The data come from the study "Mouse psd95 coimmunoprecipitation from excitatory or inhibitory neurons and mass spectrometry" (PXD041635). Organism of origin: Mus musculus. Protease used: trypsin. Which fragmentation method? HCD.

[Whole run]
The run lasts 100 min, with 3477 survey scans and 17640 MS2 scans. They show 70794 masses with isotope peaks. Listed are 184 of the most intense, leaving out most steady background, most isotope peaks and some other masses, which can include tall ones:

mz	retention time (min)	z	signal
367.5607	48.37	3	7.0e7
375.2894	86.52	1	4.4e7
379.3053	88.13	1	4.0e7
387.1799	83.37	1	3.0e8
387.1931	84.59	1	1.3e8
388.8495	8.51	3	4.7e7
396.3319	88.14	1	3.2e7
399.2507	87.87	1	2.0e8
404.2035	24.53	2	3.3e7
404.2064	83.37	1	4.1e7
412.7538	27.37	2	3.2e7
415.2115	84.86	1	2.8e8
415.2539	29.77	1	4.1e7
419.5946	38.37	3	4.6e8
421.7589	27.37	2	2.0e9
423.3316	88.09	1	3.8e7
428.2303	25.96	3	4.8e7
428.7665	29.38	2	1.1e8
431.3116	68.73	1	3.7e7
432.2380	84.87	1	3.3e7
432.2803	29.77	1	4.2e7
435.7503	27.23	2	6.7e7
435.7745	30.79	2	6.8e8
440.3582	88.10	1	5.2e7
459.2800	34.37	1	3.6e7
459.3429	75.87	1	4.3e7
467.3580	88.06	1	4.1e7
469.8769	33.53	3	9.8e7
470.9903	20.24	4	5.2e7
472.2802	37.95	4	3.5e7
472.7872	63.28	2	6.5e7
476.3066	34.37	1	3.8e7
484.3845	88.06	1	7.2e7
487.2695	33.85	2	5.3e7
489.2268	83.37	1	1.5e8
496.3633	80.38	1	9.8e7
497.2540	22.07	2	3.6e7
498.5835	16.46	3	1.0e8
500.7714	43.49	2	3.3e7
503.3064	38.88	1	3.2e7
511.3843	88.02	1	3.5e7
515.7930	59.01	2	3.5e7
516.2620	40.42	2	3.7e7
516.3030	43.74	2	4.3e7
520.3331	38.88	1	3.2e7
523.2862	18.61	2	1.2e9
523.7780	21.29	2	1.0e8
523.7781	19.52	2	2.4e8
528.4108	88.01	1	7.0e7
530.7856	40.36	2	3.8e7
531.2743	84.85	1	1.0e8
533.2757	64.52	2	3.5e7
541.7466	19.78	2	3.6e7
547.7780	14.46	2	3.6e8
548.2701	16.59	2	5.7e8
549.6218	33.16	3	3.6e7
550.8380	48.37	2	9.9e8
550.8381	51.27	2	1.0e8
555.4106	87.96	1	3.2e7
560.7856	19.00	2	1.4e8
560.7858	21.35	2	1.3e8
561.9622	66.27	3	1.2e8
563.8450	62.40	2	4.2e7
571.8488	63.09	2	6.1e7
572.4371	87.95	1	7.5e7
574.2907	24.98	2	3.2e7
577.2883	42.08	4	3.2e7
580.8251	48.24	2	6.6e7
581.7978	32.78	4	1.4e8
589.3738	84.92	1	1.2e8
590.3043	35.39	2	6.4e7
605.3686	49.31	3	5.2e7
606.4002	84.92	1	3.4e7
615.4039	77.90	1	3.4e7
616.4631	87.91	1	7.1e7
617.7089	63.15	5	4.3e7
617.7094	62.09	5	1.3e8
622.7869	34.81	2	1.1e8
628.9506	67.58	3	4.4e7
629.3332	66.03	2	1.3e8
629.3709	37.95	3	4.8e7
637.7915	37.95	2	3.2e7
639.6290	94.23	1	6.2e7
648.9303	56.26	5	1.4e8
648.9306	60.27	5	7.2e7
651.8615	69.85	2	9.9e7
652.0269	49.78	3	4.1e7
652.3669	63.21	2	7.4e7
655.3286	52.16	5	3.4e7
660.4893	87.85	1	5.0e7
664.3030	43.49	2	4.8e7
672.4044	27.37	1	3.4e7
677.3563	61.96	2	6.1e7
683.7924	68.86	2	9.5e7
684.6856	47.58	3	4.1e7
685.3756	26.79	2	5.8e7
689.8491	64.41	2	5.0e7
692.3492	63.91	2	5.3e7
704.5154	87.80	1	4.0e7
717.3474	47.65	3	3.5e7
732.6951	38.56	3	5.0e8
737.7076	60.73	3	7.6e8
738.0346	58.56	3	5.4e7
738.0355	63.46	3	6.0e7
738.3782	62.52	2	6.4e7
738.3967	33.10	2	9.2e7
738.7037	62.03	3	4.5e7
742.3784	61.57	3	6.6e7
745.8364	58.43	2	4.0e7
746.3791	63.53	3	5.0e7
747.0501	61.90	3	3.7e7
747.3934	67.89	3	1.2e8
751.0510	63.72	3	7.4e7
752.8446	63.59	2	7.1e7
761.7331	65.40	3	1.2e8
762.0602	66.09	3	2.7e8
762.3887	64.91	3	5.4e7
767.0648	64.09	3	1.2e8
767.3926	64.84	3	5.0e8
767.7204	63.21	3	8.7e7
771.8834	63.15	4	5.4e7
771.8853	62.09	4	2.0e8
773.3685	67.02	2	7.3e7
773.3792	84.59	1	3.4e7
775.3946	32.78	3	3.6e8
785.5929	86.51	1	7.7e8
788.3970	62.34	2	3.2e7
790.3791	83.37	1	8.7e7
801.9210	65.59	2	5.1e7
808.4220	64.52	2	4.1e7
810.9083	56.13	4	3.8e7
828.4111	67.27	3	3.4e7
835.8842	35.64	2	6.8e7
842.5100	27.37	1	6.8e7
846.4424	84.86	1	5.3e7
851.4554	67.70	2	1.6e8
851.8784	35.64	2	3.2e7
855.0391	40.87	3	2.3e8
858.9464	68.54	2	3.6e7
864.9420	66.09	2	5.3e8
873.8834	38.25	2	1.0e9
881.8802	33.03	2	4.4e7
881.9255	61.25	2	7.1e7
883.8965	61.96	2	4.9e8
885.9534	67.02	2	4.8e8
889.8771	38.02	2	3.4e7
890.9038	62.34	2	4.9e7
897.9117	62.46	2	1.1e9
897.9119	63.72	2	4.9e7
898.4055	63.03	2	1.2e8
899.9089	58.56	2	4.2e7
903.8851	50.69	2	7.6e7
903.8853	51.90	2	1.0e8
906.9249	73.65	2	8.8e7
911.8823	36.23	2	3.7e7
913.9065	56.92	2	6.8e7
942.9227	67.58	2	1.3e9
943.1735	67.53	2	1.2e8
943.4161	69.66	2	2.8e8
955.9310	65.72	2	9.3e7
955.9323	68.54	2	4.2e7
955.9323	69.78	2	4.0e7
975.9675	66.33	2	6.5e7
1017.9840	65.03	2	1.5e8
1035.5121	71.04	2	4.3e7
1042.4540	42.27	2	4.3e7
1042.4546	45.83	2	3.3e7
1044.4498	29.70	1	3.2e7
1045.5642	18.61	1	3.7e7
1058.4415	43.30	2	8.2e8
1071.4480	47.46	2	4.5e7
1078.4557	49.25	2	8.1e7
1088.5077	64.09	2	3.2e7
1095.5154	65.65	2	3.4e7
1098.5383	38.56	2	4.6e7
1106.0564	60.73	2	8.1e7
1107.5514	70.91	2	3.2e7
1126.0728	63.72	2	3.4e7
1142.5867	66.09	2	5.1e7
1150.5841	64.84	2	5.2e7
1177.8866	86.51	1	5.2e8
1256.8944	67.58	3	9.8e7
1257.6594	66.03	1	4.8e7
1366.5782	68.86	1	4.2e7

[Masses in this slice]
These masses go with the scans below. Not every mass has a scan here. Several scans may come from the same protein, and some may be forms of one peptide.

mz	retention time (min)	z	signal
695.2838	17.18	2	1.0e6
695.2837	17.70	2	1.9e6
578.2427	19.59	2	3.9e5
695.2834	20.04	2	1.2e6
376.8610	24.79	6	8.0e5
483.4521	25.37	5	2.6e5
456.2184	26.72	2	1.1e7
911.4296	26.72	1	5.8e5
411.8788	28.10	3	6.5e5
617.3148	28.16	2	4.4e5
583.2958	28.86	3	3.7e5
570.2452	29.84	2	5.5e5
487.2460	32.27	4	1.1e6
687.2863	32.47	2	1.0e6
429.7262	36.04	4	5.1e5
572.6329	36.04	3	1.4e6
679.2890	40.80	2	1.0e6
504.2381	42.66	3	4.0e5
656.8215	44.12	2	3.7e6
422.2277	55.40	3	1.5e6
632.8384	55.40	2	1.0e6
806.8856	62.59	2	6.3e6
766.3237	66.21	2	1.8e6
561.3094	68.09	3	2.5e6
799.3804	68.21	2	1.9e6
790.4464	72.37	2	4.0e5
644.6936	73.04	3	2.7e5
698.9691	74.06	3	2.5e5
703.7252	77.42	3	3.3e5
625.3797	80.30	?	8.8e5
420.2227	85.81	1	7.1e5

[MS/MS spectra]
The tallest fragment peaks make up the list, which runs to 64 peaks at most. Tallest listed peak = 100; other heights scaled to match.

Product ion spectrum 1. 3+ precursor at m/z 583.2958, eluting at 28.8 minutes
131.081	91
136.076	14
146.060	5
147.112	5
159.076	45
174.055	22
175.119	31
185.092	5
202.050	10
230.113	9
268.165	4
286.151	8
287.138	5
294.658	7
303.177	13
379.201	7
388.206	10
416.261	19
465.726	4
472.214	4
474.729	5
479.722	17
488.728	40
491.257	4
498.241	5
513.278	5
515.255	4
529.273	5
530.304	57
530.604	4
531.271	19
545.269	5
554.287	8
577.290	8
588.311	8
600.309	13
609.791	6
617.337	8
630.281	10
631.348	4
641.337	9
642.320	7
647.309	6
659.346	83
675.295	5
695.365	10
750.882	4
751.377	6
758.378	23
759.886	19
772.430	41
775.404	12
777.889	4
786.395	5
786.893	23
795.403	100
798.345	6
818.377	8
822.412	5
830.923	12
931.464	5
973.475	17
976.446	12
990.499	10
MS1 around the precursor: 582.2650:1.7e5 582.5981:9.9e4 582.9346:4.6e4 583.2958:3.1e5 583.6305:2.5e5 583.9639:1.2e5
Matches:
* SAAERDKW[+31.9898]IENLQR	high, 90%
Protein: Ras/Rap GTPase-activating protein SynGAP (Syngap1, F6SEU4)
Annotation:
y1 +R	175.119
y2 +Q	303.177
y3 +L	416.261
y4 +N	530.304
y5 +E	659.346
y6 +I	772.430
y7 +W[+31.9898]	990.499
y10++ +RDK	695.365
y11++ +E	759.886
y12++ +A	795.403
y12+++	530.604
y13++ +A	830.923
y13+++	554.287
b2 +SA	159.076
b3 +A	230.113
b5 +ER	515.255
b6 +D	630.281
b7 +K	758.378
b8 +W[+31.9898]	976.446
b8++	488.728
b9++ +I	545.269
b10++ +E	609.791
y2-NH3	286.151
y4-NH3	513.278
y5-H2O	641.337
y5-NH3	642.320
y7-NH3	973.475
y11-H2O++	750.882
y11-NH3++	751.377
y12-H2O++	786.395
y12-NH3++	786.893
y13-NH3++	822.412
b8-H2O++	479.722
a2	131.081
parent-H2O+++	577.290
int AERD	472.214
int ERDK	529.273

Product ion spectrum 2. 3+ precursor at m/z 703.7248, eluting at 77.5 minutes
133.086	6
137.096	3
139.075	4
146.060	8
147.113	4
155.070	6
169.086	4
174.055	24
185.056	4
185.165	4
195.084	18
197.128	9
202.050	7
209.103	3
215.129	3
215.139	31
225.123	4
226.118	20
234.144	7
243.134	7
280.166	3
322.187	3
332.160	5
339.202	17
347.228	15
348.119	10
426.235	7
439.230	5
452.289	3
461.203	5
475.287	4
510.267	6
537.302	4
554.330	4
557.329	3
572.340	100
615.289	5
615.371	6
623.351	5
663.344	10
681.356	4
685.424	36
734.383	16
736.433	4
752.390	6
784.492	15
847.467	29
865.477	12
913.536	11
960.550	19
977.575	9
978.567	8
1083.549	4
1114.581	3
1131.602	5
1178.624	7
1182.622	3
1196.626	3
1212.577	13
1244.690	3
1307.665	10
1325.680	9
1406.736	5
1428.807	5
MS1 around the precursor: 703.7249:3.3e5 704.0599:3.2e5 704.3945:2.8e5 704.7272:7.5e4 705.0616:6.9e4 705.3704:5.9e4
Matches:
* ELSTLHALLW[+31.9898]EVLPQLSK	high, 90%
Protein: Ras/Rap GTPase-activating protein SynGAP (Syngap1, F6SEU4)
Annotation:
y1 +K	147.113
y2 +S	234.144
y3 +L	347.228
y4 +Q	475.287
y5 +P	572.340
y6 +L	685.424
y7 +V	784.492
y8 +E	913.536
y9 +W[+31.9898]	1131.602
y10 +L	1244.690
y12 +AL	1428.807
b2 +EL	243.134
b6	681.356
b7 +A	752.390
b8 +L	865.477
b9 +L	978.567
b10 +W[+31.9898]	1196.626
b11 +E	1325.680
b11++	663.344
y5-H2O	554.330
y9-NH3	1114.581
b2-H2O	225.123
b7-H2O	734.383
b8-H2O	847.467
b9-H2O	960.550
b10-H2O	1178.624
b11-H2O	1307.665
b12-H2O	1406.736
a2	215.139
int HA	209.103
int PQ	226.118
int LHA	322.187
int LW[+31.9898]	332.160
int LPQ	339.202
int W[+31.9898]E	348.119
int PQLS	426.235
int STLH	439.230
int LPQL	452.289
int LW[+31.9898]E	461.203

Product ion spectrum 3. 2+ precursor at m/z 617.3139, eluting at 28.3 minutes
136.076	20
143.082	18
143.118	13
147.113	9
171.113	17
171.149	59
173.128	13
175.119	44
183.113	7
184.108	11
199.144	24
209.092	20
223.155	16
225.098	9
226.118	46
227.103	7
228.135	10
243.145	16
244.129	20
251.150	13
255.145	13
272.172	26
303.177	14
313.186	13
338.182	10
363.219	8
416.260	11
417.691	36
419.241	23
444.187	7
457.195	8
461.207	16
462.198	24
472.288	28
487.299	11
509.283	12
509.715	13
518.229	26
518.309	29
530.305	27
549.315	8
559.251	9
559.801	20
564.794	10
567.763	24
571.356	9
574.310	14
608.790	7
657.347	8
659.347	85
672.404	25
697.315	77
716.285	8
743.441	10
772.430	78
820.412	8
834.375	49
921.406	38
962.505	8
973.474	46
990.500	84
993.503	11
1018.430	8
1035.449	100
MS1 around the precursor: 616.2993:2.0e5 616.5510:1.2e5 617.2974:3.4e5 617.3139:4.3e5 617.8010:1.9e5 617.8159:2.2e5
Compared with scan 1, this peptide measures about 514.25 Da lighter. Shared peaks include that scan's y1, y2, y3, y4, y5, y6 and y7. Moved by the same mass: that scan's b7 to 244.129 (b2 here), b8 to 462.198 (b3 here).
Matches:
* DKW[+31.9898]IENLQR	high, 90%
Protein: Ras/Rap GTPase-activating protein SynGAP (Syngap1, F6SEU4)
Annotation:
y1 +R	175.119
y2 +Q	303.177
y3 +L	416.260
y4 +N	530.305
y5 +E	659.347
y6 +I	772.430
y7 +W[+31.9898]	990.500
y8++ +K	559.801
b2 +DK	244.129
b3 +W[+31.9898]	462.198
y7-NH3	973.474
b2-H2O	226.118
b2-NH3	227.103
b3-H2O	444.187
int W[+31.9898]IE	461.207

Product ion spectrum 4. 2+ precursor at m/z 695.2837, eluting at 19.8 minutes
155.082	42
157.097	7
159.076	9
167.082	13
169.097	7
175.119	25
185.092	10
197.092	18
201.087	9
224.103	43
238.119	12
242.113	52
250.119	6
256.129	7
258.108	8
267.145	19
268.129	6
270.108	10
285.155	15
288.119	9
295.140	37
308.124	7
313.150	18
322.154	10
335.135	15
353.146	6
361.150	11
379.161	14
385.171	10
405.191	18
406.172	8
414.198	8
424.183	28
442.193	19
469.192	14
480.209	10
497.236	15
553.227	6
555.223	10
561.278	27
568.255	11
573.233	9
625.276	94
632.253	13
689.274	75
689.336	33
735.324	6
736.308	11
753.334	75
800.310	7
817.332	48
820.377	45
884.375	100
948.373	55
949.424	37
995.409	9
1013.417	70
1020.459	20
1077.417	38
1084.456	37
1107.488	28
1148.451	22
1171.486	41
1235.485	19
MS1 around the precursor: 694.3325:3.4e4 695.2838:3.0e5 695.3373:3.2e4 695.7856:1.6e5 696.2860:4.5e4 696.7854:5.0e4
Matches:
* GPSAEMQGYM[+15.9949]M[+15.9949]R	very high, 99%
Protein: Ras/Rap GTPase-activating protein SynGAP (Syngap1, F6SEU4)
Annotation:
y1 +R	175.119
y2 +M[+15.9949]	322.154
y3 +M[+15.9949]	469.192
y4 +Y	632.253
y5 +G	689.274
y6 +Q	817.332
y7 +M	948.373
y8 +E	1077.417
y9 +A	1148.451
y10 +S	1235.485
b2 +GP	155.082
b3 +S	242.113
b4 +A	313.150
b5 +E	442.193
b6 +M	573.233
y3-CH4SO	405.191
y4-CH4SO	568.255
y5-CH4SO	625.276
y6-CH4SO	753.334
y6-NH3	800.310
y7-CH4SO	884.375
y8-CH4SO	1013.417
y9-CH4SO	1084.456
y10-CH4SO	1171.486
b3-H2O	224.103
b4-H2O	295.140
b5-H2O	424.183
b6-H2O	555.223
a4	285.155
a5	414.198
int PSA-H2O	238.119
int PSA	256.129
int SAE-H2O	270.108
int SAE	288.119
int PSAE	385.171

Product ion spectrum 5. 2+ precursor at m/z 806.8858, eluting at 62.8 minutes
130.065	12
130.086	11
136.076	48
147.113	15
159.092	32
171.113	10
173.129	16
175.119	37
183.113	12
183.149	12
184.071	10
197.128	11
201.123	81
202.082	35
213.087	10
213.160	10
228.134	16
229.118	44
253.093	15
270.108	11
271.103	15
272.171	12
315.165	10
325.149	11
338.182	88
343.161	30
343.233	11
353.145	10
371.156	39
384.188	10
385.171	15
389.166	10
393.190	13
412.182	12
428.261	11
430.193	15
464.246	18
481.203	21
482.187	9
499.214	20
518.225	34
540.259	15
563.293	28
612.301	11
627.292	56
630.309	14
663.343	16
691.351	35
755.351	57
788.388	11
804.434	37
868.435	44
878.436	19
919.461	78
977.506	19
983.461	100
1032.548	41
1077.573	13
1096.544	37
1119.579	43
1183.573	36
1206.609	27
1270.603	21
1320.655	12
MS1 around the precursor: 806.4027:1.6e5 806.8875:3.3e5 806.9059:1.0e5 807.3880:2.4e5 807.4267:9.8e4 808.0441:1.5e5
Matches:
* DLNSSIDLQSFM[+15.9949]AR	very high, 99%
Protein: Ras/Rap GTPase-activating protein SynGAP (Syngap1, F6SEU4)
Annotation:
y1 +R	175.119
y3 +M[+15.9949]A	393.190
y4 +F	540.259
y5 +S	627.292
y6 +Q	755.351
y7 +L	868.435
y8 +D	983.461
y9 +I	1096.544
y10 +S	1183.573
y11 +S	1270.603
b2 +DL	229.118
b3 +N	343.161
b4 +S	430.193
b6 +SI	630.309
y5-CH4SO	563.293
y6-CH4SO	691.351
y7-CH4SO	804.434
y8-CH4SO	919.461
y9-CH4SO	1032.548
y10-CH4SO	1119.579
y11-CH4SO	1206.609
y12-CH4SO	1320.655
b3-H2O	325.149
b4-H2O	412.182
b5-H2O	499.214
b6-H2O	612.301
a2	201.123
a3	315.165
int NS-H2O	184.071
int NS	202.082
int LN	228.134

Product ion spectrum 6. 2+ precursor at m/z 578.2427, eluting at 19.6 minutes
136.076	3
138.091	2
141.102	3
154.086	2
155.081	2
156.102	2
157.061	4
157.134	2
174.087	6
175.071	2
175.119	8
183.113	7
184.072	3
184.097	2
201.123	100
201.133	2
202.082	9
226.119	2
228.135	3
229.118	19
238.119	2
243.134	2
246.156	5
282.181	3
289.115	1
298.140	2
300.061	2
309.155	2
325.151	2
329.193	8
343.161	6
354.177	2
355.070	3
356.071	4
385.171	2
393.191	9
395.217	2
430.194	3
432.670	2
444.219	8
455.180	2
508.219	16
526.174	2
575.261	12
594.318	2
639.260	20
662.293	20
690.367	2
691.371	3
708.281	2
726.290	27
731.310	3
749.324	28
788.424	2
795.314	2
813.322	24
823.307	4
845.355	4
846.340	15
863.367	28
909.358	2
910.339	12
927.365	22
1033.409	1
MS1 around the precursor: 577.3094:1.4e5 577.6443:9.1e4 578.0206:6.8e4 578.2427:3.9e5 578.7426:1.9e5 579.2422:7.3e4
Matches:
* DLNSSMDM[+15.9949]AR	very high, 99%
Protein: a variant or close relative of Ras/Rap GTPase-activating protein SynGAP (Syngap1, F6SEU4)
Annotation:
y1 +R	175.119
y2 +A	246.156
y3 +M[+15.9949]	393.191
y4 +D	508.219
y5 +M	639.260
y6 +S	726.290
y7 +S	813.322
y8 +N	927.365
b2 +DL	229.118
b3 +N	343.161
b4 +S	430.194
y3-CH4SO	329.193
y4-CH4SO	444.219
y5-CH4SO	575.261
y6-CH4SO	662.293
y6-H2O	708.281
y7-CH4SO	749.324
y7-H2O	795.314
y8-CH4SO	863.367
y8-H2O	909.358
y8-H2O++	455.180
b3-H2O	325.151
a2	201.123
int SS-H2O	157.061
int NS-CO	174.087
int SS	175.071
int NS-H2O	184.072
int NS	202.082
int LN	228.135
int NSS	289.115

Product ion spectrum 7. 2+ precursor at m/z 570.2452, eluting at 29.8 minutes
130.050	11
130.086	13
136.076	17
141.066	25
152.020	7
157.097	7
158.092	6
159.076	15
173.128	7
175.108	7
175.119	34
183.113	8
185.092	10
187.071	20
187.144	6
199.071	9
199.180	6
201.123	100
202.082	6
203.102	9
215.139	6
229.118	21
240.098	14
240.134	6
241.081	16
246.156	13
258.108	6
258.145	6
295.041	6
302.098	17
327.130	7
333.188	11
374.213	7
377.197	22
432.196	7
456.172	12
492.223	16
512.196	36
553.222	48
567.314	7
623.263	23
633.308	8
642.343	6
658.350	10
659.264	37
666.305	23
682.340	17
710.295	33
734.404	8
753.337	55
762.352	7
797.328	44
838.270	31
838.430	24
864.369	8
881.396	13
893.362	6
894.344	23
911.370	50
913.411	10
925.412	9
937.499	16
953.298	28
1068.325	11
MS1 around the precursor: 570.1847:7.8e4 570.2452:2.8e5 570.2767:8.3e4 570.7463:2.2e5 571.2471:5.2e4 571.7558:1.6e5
Relative to scan 6, the neutral mass is about 16.00 Da lighter. Shared peaks include that scan's b2, y1 and y2. Moved by the same mass: that scan's y3 to 377.197, y4 to 492.223, y5 to 623.263, y6 to 710.295, y7 to 797.328.
Matches:
* DLNSSMDMAR	very high, 99%
Protein: a variant or close relative of Ras/Rap GTPase-activating protein SynGAP (Syngap1, F6SEU4)
Annotation:
y1 +R	175.119
y2 +A	246.156
y3 +M	377.197
y4 +D	492.223
y5 +M	623.263
y6 +S	710.295
y7 +S	797.328
y8 +N	911.370
b2 +DL	229.118
y1-NH3	158.092
y8-H2O	893.362
a2	201.123
Probable second peptide in the scan: TTVGVDGSLYK [z=2] - b2 203.102, y5 567.314, y6 682.340, y8 838.430, y9 937.499

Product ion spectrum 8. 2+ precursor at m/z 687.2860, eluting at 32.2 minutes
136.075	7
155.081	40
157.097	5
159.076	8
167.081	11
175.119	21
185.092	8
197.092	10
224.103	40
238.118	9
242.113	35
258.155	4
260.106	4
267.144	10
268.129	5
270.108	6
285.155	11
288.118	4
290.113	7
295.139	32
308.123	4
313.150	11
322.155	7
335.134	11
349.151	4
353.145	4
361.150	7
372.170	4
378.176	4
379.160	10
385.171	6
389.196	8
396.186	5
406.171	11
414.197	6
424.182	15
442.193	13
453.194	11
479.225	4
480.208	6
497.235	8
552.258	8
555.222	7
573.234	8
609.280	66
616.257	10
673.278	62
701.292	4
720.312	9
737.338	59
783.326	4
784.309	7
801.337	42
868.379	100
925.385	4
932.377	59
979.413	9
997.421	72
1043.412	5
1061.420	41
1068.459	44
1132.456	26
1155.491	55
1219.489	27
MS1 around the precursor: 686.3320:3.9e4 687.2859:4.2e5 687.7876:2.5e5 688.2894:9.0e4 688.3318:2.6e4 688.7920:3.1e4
Relative to scan 4, this peptide measures about 16.00 Da lighter. Shared peaks include scan 4's b2, b3, b4, b5, b6, y1 and y2. Shifted by that mass: that scan's y3 to 453.194, y4 to 616.257, y5 to 673.278, y6 to 801.337, y7 to 932.377.
Matches:
* GPSAEMQGYMM[+15.9949]R	high, 95%
* GPSAEMQGYM[+15.9949]MR	very low, 5%
Same sequence; the site is what is uncertain.
Protein: Ras/Rap GTPase-activating protein SynGAP (Syngap1, F6SEU4)
Annotation (first sequence):
y1 +R	175.119
y2 +M[+15.9949]	322.155
y3 +M	453.194
y4 +Y	616.257
y5 +G	673.278
y6 +Q	801.337
y7 +M	932.377
y8 +E	1061.420
y9 +A	1132.456
y10 +S	1219.489
b2 +GP	155.081
b3 +S	242.113
b4 +A	313.150
b5 +E	442.193
b6 +M	573.234
b7 +Q	701.292
y2-CH4SO	258.155
y3-CH4SO	389.196
y4-CH4SO	552.258
y5-CH4SO	609.280
y6-CH4SO	737.338
y6-NH3	784.309
y7-CH4SO	868.379
y8-CH4SO	997.421
y8-H2O	1043.412
y9-CH4SO	1068.459
y10-CH4SO	1155.491
b3-H2O	224.103
b4-H2O	295.139
b5-H2O	424.182
b6-H2O	555.222
a4	285.155
a5	414.197
int PS-CO	157.097
int SA	159.076
int PS-H2O	167.081
int PS	185.092
int MQ	260.106
int SAE-H2O	270.108
int SAE	288.118
int QGY	349.151
int PSAE	385.171
imm. Y	136.075

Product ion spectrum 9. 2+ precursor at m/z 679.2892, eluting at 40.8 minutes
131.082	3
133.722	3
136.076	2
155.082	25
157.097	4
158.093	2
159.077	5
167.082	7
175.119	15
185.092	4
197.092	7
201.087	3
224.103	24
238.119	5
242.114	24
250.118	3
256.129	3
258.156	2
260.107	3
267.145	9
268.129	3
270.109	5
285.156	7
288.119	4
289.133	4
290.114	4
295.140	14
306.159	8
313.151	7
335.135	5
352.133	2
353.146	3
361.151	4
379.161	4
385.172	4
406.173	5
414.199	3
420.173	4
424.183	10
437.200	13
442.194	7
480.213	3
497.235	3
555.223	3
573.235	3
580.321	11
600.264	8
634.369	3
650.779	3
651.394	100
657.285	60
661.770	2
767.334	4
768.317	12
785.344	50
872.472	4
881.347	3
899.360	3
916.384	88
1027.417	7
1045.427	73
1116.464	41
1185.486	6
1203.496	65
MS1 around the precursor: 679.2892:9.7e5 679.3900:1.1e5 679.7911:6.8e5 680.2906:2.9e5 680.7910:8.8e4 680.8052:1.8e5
Compared with scan 8, this peptide measures about 15.99 Da lighter. Shared peaks include that scan's b2, b3, b4, b5, b6 and y1. Shifted by that mass: scan 8's y2 to 306.159, y3 to 437.200, y4 to 600.264, y5 to 657.285, y6 to 785.344.
Matches:
* GPSAEMQGYMMR	very high, 99%
Protein: Ras/Rap GTPase-activating protein SynGAP (Syngap1, F6SEU4)
Annotation:
y1 +R	175.119
y2 +M	306.159
y3 +M	437.200
y4 +Y	600.264
y5 +G	657.285
y6 +Q	785.344
y7 +M	916.384
y8 +E	1045.427
y9 +A	1116.464
y10 +S	1203.496
y11++ +P	650.779
b2 +GP	155.082
b3 +S	242.114
b4 +A	313.151
b5 +E	442.194
b6 +M	573.235
y1-NH3	158.093
y2-NH3	289.133
y3-NH3	420.173
y6-NH3	768.317
y7-NH3	899.360
y8-H2O	1027.417
y10-H2O	1185.486
b3-H2O	224.103
b4-H2O	295.140
b5-H2O	424.183
b6-H2O	555.223
a4	285.156
a5	414.199
int SA-CO	131.082
int PS-CO	157.097
int SA	159.077
int PS-H2O	167.082
int PS	185.092
int AE	201.087
int PSA-H2O	238.119
int PSA	256.129
int MQ	260.107
int SAE-H2O	270.109
int SAE	288.119
int GYM	352.133
int PSAE	385.172
imm. Y	136.076

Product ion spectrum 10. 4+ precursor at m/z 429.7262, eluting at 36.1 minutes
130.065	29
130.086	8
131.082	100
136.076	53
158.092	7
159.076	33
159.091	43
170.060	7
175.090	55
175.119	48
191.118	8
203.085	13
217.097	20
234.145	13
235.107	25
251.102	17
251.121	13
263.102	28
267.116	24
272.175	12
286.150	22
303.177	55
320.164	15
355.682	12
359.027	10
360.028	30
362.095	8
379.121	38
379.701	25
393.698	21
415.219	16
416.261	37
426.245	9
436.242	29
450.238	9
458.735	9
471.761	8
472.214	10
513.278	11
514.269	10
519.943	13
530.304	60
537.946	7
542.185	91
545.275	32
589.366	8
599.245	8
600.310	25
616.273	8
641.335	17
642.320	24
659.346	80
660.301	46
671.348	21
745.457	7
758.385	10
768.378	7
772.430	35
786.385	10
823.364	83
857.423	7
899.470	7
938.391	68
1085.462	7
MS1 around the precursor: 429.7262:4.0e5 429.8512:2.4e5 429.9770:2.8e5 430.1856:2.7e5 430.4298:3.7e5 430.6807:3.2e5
Compared with scan 1, this peptide measures about 31.99 Da lighter. The peaks in common include scan 1's b2, b7, y1, y2, y3, y4, y5 and y6. Shifted by that mass, divided by the ion's charge: scan 1's y12+++ to 519.943.
Matches:
* SAAERDKWIENLQR	very high, 99%
Protein: Ras/Rap GTPase-activating protein SynGAP (Syngap1, F6SEU4)
Annotation:
y1 +R	175.119
y2 +Q	303.177
y3 +L	416.261
y4 +N	530.304
y5 +E	659.346
y6 +I	772.430
y12+++	519.943
b2 +SA	159.076
b7	758.385
y1-NH3	158.092
y2-NH3	286.150
y4-NH3	513.278
y5-H2O	641.335
y5-NH3	642.320
a2	131.082
int AERD	472.214
imm. W	159.091

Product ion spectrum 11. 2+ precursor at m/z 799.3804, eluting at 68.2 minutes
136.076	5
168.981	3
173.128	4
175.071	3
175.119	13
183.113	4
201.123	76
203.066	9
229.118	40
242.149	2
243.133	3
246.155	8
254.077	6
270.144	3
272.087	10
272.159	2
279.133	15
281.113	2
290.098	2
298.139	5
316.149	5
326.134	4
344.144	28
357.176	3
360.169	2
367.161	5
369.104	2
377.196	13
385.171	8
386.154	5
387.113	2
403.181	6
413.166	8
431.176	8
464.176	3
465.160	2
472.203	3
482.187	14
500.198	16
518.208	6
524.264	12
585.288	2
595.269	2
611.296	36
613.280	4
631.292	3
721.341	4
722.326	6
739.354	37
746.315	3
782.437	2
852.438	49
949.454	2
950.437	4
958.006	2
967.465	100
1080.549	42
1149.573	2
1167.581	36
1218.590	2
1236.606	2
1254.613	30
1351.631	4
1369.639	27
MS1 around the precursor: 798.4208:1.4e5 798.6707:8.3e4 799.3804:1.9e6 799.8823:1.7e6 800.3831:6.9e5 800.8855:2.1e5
Matches:
* DLN[+0.9840]SSIDLQSFMAR	very high, 99%
Protein: Ras/Rap GTPase-activating protein SynGAP (Syngap1, F6SEU4)
Annotation:
y1 +R	175.119
y2 +A	246.155
y3 +M	377.196
y4 +F	524.264
y5 +S	611.296
y6 +Q	739.354
y7 +L	852.438
y8 +D	967.465
y9 +I	1080.549
y10 +S	1167.581
y11 +S	1254.613
y12 +N[+0.9840]	1369.639
b2 +DL	229.118
b3 +N[+0.9840]	344.144
b4 +S	431.176
b5 +S	518.208
b6 +I	631.292
b7 +D	746.315
y3-NH3	360.169
y6-H2O	721.341
y6-NH3	722.326
y8-H2O	949.454
y8-NH3	950.437
y10-H2O	1149.573
y11-H2O	1236.606
y12-H2O	1351.631
b3-H2O	326.134
b4-H2O	413.166
b5-H2O	500.198
b6-H2O	613.280
a2	201.123
a3	316.149
a4	403.181
int SS	175.071
int N[+0.9840]S	203.066
int LQ	242.149
int N[+0.9840]SS-H2O	272.087
int N[+0.9840]SS	290.098
int DLQ	357.176

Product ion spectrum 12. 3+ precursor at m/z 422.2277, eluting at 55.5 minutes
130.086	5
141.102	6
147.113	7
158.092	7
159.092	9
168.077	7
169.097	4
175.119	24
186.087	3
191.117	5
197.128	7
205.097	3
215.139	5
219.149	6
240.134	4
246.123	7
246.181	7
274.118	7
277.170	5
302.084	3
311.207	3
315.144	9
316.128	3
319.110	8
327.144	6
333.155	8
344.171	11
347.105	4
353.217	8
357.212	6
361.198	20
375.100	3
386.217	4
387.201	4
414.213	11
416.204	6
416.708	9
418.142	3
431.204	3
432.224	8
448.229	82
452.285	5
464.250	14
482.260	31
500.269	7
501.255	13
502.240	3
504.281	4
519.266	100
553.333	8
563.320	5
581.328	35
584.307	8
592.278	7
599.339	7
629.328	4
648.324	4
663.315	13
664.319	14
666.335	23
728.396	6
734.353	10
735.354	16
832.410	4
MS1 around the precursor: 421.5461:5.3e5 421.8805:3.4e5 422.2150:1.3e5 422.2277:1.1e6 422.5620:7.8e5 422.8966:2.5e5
Matches:
* ELKEVFASWR	very high, 99%
Protein: Ras/Rap GTPase-activating protein SynGAP (Syngap1, F6SEU4) (or a close relative)
Annotation:
y1 +R	175.119
y2 +W	361.198
y3 +S	448.229
y4 +A	519.266
y5 +F	666.335
b4	500.269
b5 +V	599.339
y1-NH3	158.092
y2-NH3	344.171
y3-NH3	431.204
y4-H2O	501.255
y4-NH3	502.240
y5-H2O	648.324
b3-H2O	353.217
b4-H2O	482.260
b5-H2O	581.328
b6-H2O	728.396
a2	215.139
int SW-CO	246.123
int SW	274.118
int KEV	357.212
int KEVF	504.281
imm. W	159.092

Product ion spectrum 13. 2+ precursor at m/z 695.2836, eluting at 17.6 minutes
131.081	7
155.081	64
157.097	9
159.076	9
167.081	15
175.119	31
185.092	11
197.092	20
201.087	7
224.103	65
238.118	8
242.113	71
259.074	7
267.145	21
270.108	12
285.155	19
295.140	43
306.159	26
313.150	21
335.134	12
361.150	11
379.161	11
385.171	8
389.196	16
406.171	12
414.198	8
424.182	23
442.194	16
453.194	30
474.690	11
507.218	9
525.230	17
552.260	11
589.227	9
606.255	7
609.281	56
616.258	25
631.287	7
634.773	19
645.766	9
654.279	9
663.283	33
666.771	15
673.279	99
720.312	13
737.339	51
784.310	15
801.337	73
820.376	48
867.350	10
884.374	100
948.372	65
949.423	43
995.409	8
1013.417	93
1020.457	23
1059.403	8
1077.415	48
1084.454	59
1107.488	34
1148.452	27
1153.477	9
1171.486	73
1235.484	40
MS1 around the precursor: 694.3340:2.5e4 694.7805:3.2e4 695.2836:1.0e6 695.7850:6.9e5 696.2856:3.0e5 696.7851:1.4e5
The same precursor as scan 4, but 2 min earlier. A modification may sit on another residue here, which would move the fragments between the two sites. The peaks in common include scan 4's b3, b4, b5, y1, y7, y8, y9 and y10.
Matches:
* GPSAEM[+15.9949]QGYM[+15.9949]MR	high, 85%
* GPSAEM[+15.9949]QGYMM[+15.9949]R	very low, 10%
Same sequence; the site is what is uncertain.
Protein: Ras/Rap GTPase-activating protein SynGAP (Syngap1, F6SEU4)
Annotation (first sequence):
y1 +R	175.119
y2 +M	306.159
y3 +M[+15.9949]	453.194
y4 +Y	616.258
y5 +G	673.279
y6 +Q	801.337
y7 +M[+15.9949]	948.372
y7++	474.690
y8 +E	1077.415
y9 +A	1148.452
y10 +S	1235.484
y11++ +P	666.771
b2 +GP	155.081
b3 +S	242.113
b4 +A	313.150
b5 +E	442.194
b6 +M[+15.9949]	589.227
y3-CH4SO	389.196
y4-CH4SO	552.260
y5-CH4SO	609.281
y6-CH4SO	737.339
y6-NH3	784.310
y7-CH4SO	884.374
y8-CH4SO	1013.417
y8-H2O	1059.403
y9-CH4SO	1084.454
y10-CH4SO	1171.486
y11-CH4SO++	634.773
b3-H2O	224.103
b4-H2O	295.140
b5-H2O	424.182
b6-CH4SO	525.230
a4	285.155
a5	414.198
parent-CH4SO++	663.283
int SA-CO	131.081
int PS-CO	157.097
int SA	159.076
int PS-H2O	167.081
int PS	185.092
int AE	201.087
int PSAE	385.171

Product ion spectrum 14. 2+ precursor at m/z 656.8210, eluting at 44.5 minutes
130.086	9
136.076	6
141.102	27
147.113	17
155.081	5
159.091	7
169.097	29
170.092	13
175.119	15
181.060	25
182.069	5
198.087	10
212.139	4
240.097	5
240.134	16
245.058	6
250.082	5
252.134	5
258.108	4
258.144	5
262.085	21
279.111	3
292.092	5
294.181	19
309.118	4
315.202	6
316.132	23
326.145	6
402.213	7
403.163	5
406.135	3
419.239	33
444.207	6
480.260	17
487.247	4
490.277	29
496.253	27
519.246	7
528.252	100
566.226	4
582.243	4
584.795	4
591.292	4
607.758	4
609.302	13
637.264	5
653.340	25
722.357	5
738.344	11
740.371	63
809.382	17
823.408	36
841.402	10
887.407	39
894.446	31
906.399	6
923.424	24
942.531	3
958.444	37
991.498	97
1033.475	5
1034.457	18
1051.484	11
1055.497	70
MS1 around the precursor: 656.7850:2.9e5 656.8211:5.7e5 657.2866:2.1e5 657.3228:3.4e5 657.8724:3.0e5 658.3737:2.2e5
Matches:
* GSIPAM[+15.9949]SYAPFR	very high, 99%
Protein: Ras/Rap GTPase-activating protein SynGAP (Syngap1, F6SEU4)
Annotation:
y1 +R	175.119
y3 +PF	419.239
y4 +A	490.277
y5 +Y	653.340
y6 +S	740.371
y7 +M[+15.9949]	887.407
y7++	444.207
y8 +A	958.444
y9 +P	1055.497
y9++	528.252
y10++ +I	584.795
b3 +GSI	258.144
y3-NH3	402.213
y6-H2O	722.357
y7-CH4SO	823.408
y8-CH4SO	894.446
y9-CH4SO	991.498
y9-CH4SO++	496.253
y9-H2O++	519.246
b3-H2O	240.134
int PA-CO	141.102
int PA	169.097
int PAM[+15.9949]	316.132
int PAM[+15.9949]S	403.163
int PAM[+15.9949]SY	566.226
int PAM[+15.9949]SYA	637.264
imm. Y	136.076

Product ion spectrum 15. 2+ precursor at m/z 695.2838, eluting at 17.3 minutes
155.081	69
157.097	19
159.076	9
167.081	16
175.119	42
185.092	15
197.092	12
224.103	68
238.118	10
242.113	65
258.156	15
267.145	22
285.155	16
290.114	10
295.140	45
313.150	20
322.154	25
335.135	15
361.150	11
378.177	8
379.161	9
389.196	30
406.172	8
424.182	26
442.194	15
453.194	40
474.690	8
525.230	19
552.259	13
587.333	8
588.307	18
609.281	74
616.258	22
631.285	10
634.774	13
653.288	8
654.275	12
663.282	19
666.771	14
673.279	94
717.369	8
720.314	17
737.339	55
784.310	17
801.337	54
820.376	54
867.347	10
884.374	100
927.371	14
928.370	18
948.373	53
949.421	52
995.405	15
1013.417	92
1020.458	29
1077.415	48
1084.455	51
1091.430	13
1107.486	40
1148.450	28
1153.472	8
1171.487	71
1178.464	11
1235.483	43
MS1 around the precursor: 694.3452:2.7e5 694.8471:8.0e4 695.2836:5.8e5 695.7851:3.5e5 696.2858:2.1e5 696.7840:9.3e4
The same precursor as scan 4, but 2 min earlier. A modification may sit on another residue here, which would move the fragments between the two sites. Recurring here: that scan's b4, b5, y1, y2, y7, y8, y9 and y10.
Matches:
* GPSAEM[+15.9949]QGYMM[+15.9949]R	high, 95%
* GPSAEM[+15.9949]QGYM[+15.9949]MR	very low, 5%
Same sequence; the site is what is uncertain.
Protein: Ras/Rap GTPase-activating protein SynGAP (Syngap1, F6SEU4)
Annotation (first sequence):
y1 +R	175.119
y2 +M[+15.9949]	322.154
y3 +M	453.194
y4 +Y	616.258
y5 +G	673.279
y6 +Q	801.337
y7 +M[+15.9949]	948.373
y7++	474.690
y8 +E	1077.415
y9 +A	1148.450
y10 +S	1235.483
y11++ +P	666.771
b2 +GP	155.081
b3 +S	242.113
b4 +A	313.150
b5 +E	442.194
y2-CH4SO	258.156
y3-CH4SO	389.196
y4-CH4SO	552.259
y5-CH4SO	609.281
y6-CH4SO	737.339
y6-NH3	784.310
y7-CH4SO	884.374
y8-CH4SO	1013.417
y9-CH4SO	1084.455
y10-CH4SO	1171.487
y11-CH4SO++	634.774
b3-H2O	224.103
b4-H2O	295.140
b5-H2O	424.182
b6-CH4SO	525.230
b7-CH4SO	653.288
a4	285.155
parent-CH4SO++	663.282
int PS-CO	157.097
int SA	159.076
int PS-H2O	167.081
int PS	185.092

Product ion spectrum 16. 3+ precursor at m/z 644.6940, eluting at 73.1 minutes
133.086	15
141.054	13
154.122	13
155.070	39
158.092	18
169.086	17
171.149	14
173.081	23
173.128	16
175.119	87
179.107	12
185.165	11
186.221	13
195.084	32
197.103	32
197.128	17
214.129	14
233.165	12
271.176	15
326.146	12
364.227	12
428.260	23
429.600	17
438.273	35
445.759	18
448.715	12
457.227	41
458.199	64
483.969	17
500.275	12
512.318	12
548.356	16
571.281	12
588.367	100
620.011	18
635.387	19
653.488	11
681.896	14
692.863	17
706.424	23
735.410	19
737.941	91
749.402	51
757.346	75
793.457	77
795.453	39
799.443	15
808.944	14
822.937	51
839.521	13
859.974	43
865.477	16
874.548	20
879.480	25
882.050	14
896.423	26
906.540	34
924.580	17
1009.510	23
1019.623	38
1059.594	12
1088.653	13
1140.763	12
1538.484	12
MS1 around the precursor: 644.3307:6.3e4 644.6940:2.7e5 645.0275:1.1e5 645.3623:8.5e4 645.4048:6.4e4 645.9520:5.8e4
Matches:
* GREDIADRLISASLFLR	very high, 99%
Protein: Ras/Rap GTPase-activating protein SynGAP (Syngap1, F6SEU4)
Annotation:
y1 +R	175.119
y4 +LFL	548.356
y5 +S	635.387
y6 +A	706.424
y7 +S	793.457
y8 +I	906.540
y9 +L	1019.623
y10++ +R	588.367
y13++ +IAD	737.941
y14++ +D	795.453
y15++ +E	859.974
b2 +GR	214.129
b4 +ED	458.199
b5 +I	571.281
b7 +AD	757.346
b8++ +R	457.227
b13++	692.863
b14++ +L	749.402
b15++ +F	822.937
b16++ +L	879.480
y1-NH3	158.092
y2-NH3	271.176
b2-NH3	197.103
b3-NH3	326.146
b8-NH3	896.423
b8-NH3++	448.715
b9-NH3	1009.510

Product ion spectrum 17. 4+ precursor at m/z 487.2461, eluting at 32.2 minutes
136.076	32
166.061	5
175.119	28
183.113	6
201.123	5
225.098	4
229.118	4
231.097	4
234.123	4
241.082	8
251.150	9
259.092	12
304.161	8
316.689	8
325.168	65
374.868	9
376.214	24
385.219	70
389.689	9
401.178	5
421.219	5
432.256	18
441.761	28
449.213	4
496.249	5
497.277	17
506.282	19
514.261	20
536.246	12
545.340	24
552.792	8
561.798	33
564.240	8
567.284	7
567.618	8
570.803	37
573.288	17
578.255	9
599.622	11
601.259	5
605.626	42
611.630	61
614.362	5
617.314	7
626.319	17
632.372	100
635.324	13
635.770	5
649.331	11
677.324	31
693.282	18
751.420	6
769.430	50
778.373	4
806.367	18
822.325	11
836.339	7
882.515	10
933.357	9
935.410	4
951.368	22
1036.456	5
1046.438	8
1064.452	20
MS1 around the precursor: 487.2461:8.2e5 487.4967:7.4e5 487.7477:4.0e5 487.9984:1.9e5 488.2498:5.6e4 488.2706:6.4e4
Matches:
* LDREYEEEIHSLKER	very high, 99%
Protein: a variant or close relative of Ras/Rap GTPase-activating protein SynGAP (Syngap1, F6SEU4)
Annotation:
y1 +R	175.119
y2 +E	304.161
y3 +K	432.256
y4 +L	545.340
y5 +S	632.372
y5++	316.689
y6 +H	769.430
y7 +I	882.515
y7++	441.761
y8++ +E	506.282
y9++ +E	570.803
y10++ +E	635.324
y13+++ +REY	573.288
y14+++ +D	611.630
b2 +LD	229.118
b3 +R	385.219
b4 +E	514.261
b5 +Y	677.324
b6 +E	806.367
b7 +E	935.410
b8 +E	1064.452
y5-H2O	614.362
y6-H2O	751.420
y6-H2O++	376.214
y8-H2O++	497.277
y9-H2O++	561.798
y10-H2O++	626.319
b4-H2O	496.249
b8-H2O	1046.438
a2	201.123
a5	649.331
a6	778.373
a8	1036.456
int HS	225.098
int EE-CO	231.097
int EE-H2O	241.082
int IH	251.150
int EE	259.092
int DRE	401.178
int REY	449.213
int DREY	564.240
int REYE	578.255
imm. Y	136.076

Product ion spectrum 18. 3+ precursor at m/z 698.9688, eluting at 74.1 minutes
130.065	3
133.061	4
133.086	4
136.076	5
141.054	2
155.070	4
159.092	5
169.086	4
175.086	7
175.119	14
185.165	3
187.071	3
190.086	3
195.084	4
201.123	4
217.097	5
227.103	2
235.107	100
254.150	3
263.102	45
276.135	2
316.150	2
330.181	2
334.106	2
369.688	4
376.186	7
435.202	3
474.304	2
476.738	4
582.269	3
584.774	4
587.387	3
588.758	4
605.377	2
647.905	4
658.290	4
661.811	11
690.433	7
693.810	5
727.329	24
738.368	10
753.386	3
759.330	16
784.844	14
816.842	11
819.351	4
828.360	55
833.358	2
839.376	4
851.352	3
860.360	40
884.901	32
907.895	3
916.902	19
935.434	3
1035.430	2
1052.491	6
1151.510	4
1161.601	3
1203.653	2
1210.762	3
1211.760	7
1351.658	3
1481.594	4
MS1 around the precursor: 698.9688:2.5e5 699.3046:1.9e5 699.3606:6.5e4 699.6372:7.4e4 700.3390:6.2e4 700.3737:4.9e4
Matches:
* DFLSDMAM[+15.9949]SEVDRFMER	very high, 99%
Protein: Ras/Rap GTPase-activating protein SynGAP (Syngap1, F6SEU4)
Annotation:
y1 +R	175.119
y3 +ME	435.202
y4 +F	582.269
y5 +R	738.368
y5++	369.688
y7++ +VD	476.738
y9++ +SE	584.774
y10++ +M[+15.9949]	658.290
y11++ +A	693.810
y12++ +M	759.330
y13++ +D	816.842
y14++ +S	860.360
y15++ +L	916.902
b2 +DF	263.102
b3 +L	376.186
y7-NH3	935.434
y9-NH3	1151.510
y11-CH4SO++	661.811
y12-CH4SO++	727.329
y13-CH4SO++	784.844
y14-CH4SO++	828.360
y14-H2O++	851.352
y15-CH4SO++	884.901
y15-H2O++	907.895
a2	235.107
int LS	201.123
int LSD	316.150
int SDM	334.106

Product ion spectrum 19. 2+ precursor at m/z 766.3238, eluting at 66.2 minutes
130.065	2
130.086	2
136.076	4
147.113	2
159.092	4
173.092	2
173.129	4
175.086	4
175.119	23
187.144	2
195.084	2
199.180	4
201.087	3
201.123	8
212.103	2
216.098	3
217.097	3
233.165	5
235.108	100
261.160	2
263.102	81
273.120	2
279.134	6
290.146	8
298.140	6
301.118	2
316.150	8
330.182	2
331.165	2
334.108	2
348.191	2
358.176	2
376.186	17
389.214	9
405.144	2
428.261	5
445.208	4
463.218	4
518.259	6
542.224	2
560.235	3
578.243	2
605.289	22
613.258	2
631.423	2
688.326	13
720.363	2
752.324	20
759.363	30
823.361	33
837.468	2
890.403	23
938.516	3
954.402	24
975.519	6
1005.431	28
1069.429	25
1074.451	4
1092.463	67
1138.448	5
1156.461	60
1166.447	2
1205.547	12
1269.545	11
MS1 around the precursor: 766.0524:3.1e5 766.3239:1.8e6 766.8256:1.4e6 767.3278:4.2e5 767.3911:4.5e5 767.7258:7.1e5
Against scan 18, the neutral mass is about 563.25 Da lighter. Shared peaks include scan 18's b2, b3 and y1.
Matches:
* DFLSDMAM[+15.9949]SEVDR	very high, 99%
Protein: Ras/Rap GTPase-activating protein SynGAP (Syngap1, F6SEU4)
Annotation:
y1 +R	175.119
y2 +D	290.146
y3 +V	389.214
y4 +E	518.259
y5 +S	605.289
y6 +M[+15.9949]	752.324
y7 +A	823.361
y8 +M	954.402
y9 +D	1069.429
y10 +S	1156.461
y11 +L	1269.545
b2 +DF	263.102
b3 +L	376.186
b4 +S	463.218
b5 +D	578.243
y2-NH3	273.120
y6-CH4SO	688.326
y7-CH4SO	759.363
y8-CH4SO	890.403
y9-CH4SO	1005.431
y10-CH4SO	1092.463
y10-H2O	1138.448
y11-CH4SO	1205.547
b3-H2O	358.176
b4-H2O	445.208
b5-H2O	560.235
a2	235.108
a3	348.191
int LS-CO	173.129
int LS	201.123
int FL-CO	233.165
int FL	261.160
int LSD-H2O	298.140
int LSD	316.150
int SDM	334.108
int SDMA	405.144

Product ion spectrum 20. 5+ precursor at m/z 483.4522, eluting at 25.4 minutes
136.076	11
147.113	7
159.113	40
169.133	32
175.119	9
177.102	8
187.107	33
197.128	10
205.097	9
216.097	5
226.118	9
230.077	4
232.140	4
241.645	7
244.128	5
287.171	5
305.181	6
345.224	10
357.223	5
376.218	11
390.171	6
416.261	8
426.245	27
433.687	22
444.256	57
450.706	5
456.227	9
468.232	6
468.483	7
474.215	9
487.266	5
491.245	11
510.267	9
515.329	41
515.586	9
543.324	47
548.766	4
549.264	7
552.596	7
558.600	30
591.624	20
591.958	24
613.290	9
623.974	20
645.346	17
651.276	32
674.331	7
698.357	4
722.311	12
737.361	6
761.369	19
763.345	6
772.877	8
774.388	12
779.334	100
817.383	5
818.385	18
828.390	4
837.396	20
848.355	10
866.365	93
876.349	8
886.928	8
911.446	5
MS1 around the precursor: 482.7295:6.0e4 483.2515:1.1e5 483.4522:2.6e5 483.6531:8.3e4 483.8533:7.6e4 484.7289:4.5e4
Matches:
* RTVSVPVEGRPHGEHEYHLGR at M+1	very high, 99%
Protein: Ras/Rap GTPase-activating protein SynGAP (Syngap1, F6SEU4)
Annotation:
y1 +R	175.119
y2 +G	232.140
y3 +L	345.224
y4++ +H	241.645
y5 +Y	645.346
y6 +E	774.388
y7 +H	911.446
y7++	456.227
y9++ +GE	549.264
y13++	772.877
y13+++	515.586
y14++ +E	837.396
y14+++	558.600
y15++ +V	886.928
y15+++	591.624
y16+++ +P	623.974
b3 +RTV	357.223
b4 +S	444.256
b5 +V	543.324
y14-H2O++	828.390
b4-H2O	426.245
a4	416.261
a5	515.329
imm. Y	136.076
y15+++ isotope	591.958

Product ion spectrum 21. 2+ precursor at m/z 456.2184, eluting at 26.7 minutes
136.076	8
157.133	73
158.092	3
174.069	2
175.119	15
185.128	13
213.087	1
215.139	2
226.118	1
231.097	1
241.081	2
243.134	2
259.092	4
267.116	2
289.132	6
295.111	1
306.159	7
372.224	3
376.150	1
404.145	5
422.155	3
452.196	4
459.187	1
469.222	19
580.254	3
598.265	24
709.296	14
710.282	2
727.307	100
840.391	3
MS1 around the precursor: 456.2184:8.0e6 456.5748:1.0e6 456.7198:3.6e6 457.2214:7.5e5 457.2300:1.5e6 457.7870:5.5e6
Matches:
* AIEEYMR	very high, 99%
Protein: Ras/Rap GTPase-activating protein SynGAP (Syngap1, F6SEU4)
Annotation:
y1 +R	175.119
y2 +M	306.159
y3 +Y	469.222
y4 +E	598.265
y5 +E	727.307
y6 +I	840.391
b2 +AI	185.128
y1-NH3	158.092
y2-NH3	289.132
y3-NH3	452.196
y4-H2O	580.254
y5-H2O	709.296
y5-NH3	710.282
a2	157.133
int IE-CO	215.139
int EE-CO	231.097
int EE-H2O	241.081
int IE	243.134
int EE	259.092
int YM-CO	267.116
int YM	295.111
int EEY-H2O	404.145
int EEY	422.155
imm. Y	136.076

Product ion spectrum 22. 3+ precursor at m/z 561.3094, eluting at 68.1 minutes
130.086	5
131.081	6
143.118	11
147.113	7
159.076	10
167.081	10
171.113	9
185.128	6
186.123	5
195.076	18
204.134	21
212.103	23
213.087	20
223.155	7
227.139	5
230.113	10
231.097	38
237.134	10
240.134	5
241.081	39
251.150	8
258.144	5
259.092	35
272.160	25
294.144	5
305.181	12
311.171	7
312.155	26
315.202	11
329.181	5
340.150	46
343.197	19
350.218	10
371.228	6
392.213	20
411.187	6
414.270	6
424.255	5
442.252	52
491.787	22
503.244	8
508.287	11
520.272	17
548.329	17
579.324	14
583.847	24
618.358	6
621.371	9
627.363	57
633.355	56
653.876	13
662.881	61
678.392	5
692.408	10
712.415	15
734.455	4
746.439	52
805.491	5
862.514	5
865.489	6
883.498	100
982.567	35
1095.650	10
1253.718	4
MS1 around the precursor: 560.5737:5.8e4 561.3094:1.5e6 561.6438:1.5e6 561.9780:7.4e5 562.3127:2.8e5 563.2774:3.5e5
Matches:
* EEVASALVHILQSTGK	very high, 99%
Protein: Ras/Rap GTPase-activating protein SynGAP (Syngap1, F6SEU4)
Annotation:
y1 +K	147.113
y2 +G	204.134
y3 +T	305.181
y4 +S	392.213
y5 +Q	520.272
y6 +L	633.355
y7 +I	746.439
y8 +H	883.498
y8++	442.252
y9 +V	982.567
y9++	491.787
y10 +L	1095.650
y10++	548.329
y11++ +A	583.847
y12 +S	1253.718
y12++	627.363
y13++ +A	662.881
y14++ +V	712.415
b2 +EE	259.092
y1-NH3	130.086
y2-H2O	186.123
y5-NH3	503.244
y8-H2O	865.489
y12-H2O++	618.358
y13-H2O++	653.876
b2-H2O	241.081
b3-H2O	340.150
b4-H2O	411.187
a2	231.097
int AS-CO	131.081
int VA-CO	143.118
int AS	159.076
int VA	171.113
int AL	185.128
int ASA-H2O	212.103
int HI-CO	223.155
int ASA	230.113
int VH	237.134
int VAS-H2O	240.134
int HI	251.150
int VAS	258.144
int SAL	272.160
int LQS-H2O	311.171
int LQS	329.181
int ASAL	343.197
int LVH	350.218
int SALV	371.228

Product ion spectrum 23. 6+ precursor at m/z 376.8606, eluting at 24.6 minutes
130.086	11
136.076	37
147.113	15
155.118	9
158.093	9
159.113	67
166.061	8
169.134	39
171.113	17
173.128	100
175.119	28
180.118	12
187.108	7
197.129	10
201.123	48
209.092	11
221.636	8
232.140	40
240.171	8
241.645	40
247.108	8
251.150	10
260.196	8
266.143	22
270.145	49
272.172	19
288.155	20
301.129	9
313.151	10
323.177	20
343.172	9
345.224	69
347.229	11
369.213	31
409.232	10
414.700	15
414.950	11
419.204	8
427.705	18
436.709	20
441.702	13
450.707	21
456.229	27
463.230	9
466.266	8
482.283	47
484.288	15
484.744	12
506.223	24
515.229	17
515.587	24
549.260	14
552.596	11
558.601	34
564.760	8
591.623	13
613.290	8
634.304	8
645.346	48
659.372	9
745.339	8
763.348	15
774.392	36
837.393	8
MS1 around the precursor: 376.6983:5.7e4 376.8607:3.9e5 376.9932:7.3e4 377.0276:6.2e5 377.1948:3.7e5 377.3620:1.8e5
Matches:
* TVSVPVEGRPHGEHEYHLGR	very high, 99%
Protein: Ras/Rap GTPase-activating protein SynGAP (Syngap1, F6SEU4)
Annotation:
y1 +R	175.119
y2 +G	232.140
y3 +L	345.224
y4 +H	482.283
y4++	241.645
y5 +Y	645.346
y5++	323.177
y6 +E	774.392
y7++ +H	456.229
y9++ +GE	549.260
y13+++	515.587
y14++ +E	837.393
y14+++	558.601
y15+++ +V	591.623
b2 +TV	201.123
b3 +S	288.155
y1-NH3	158.093
b3-H2O	270.145
b4-H2O	369.213
b5-H2O	466.266
a2	173.128
int VS-CO	159.113
int VP-CO	169.134
int LG	171.113
int VS	187.108
int VP	197.129
int HL	251.150
int YH	301.129
int EGR	343.172
imm. Y	136.076

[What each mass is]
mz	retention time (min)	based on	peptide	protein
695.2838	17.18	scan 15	GPSAEM[+15.9949]QGYMM[+15.9949]R (site uncertain)	Syngap1
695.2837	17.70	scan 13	GPSAEM[+15.9949]QGYM[+15.9949]MR (site uncertain)	Syngap1
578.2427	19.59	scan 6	DLNSSMDM[+15.9949]AR	a variant or close relative of Syngap1
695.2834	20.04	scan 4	GPSAEMQGYM[+15.9949]M[+15.9949]R	Syngap1
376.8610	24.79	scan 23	TVSVPVEGRPHGEHEYHLGR	Syngap1
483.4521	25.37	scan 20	RTVSVPVEGRPHGEHEYHLGR at M+1	Syngap1
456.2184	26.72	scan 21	AIEEYMR	Syngap1
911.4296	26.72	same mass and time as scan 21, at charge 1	AIEEYMR	Syngap1
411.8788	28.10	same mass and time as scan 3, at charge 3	DKW[+31.9898]IENLQR	Syngap1
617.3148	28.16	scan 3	DKW[+31.9898]IENLQR	Syngap1
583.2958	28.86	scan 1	SAAERDKW[+31.9898]IENLQR	Syngap1
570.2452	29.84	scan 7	DLNSSMDMAR	a variant or close relative of Syngap1
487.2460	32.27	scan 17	LDREYEEEIHSLKER	a variant or close relative of Syngap1
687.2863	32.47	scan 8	GPSAEMQGYMM[+15.9949]R (site uncertain)	Syngap1
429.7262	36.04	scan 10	SAAERDKWIENLQR	Syngap1
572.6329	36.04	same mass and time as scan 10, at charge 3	SAAERDKWIENLQR	Syngap1
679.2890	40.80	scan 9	GPSAEMQGYMMR	Syngap1
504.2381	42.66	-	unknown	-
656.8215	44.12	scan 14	GSIPAM[+15.9949]SYAPFR	Syngap1
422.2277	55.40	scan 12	ELKEVFASWR	Syngap1 (or a close relative)
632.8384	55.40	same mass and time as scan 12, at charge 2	ELKEVFASWR	Syngap1 (or a close relative)
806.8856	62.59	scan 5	DLNSSIDLQSFM[+15.9949]AR	Syngap1
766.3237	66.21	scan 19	DFLSDMAM[+15.9949]SEVDR	Syngap1
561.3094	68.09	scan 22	EEVASALVHILQSTGK	Syngap1
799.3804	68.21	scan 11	DLN[+0.9840]SSIDLQSFMAR	Syngap1
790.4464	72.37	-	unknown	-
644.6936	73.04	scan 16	GREDIADRLISASLFLR	Syngap1
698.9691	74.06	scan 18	DFLSDMAM[+15.9949]SEVDRFMER	Syngap1
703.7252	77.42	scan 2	ELSTLHALLW[+31.9898]EVLPQLSK	Syngap1
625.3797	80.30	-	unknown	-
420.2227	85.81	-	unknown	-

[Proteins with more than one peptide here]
- Scans 1, 2, 3, 4, 5, 6, 7, 8, 9, 10, 11, 12, 13, 14, 15, 16, 17, 18, 19, 20, 21, 22 and 23: 16 peptides of Ras/Rap GTPase-activating protein SynGAP (Syngap1, F6SEU4) or of its close relatives.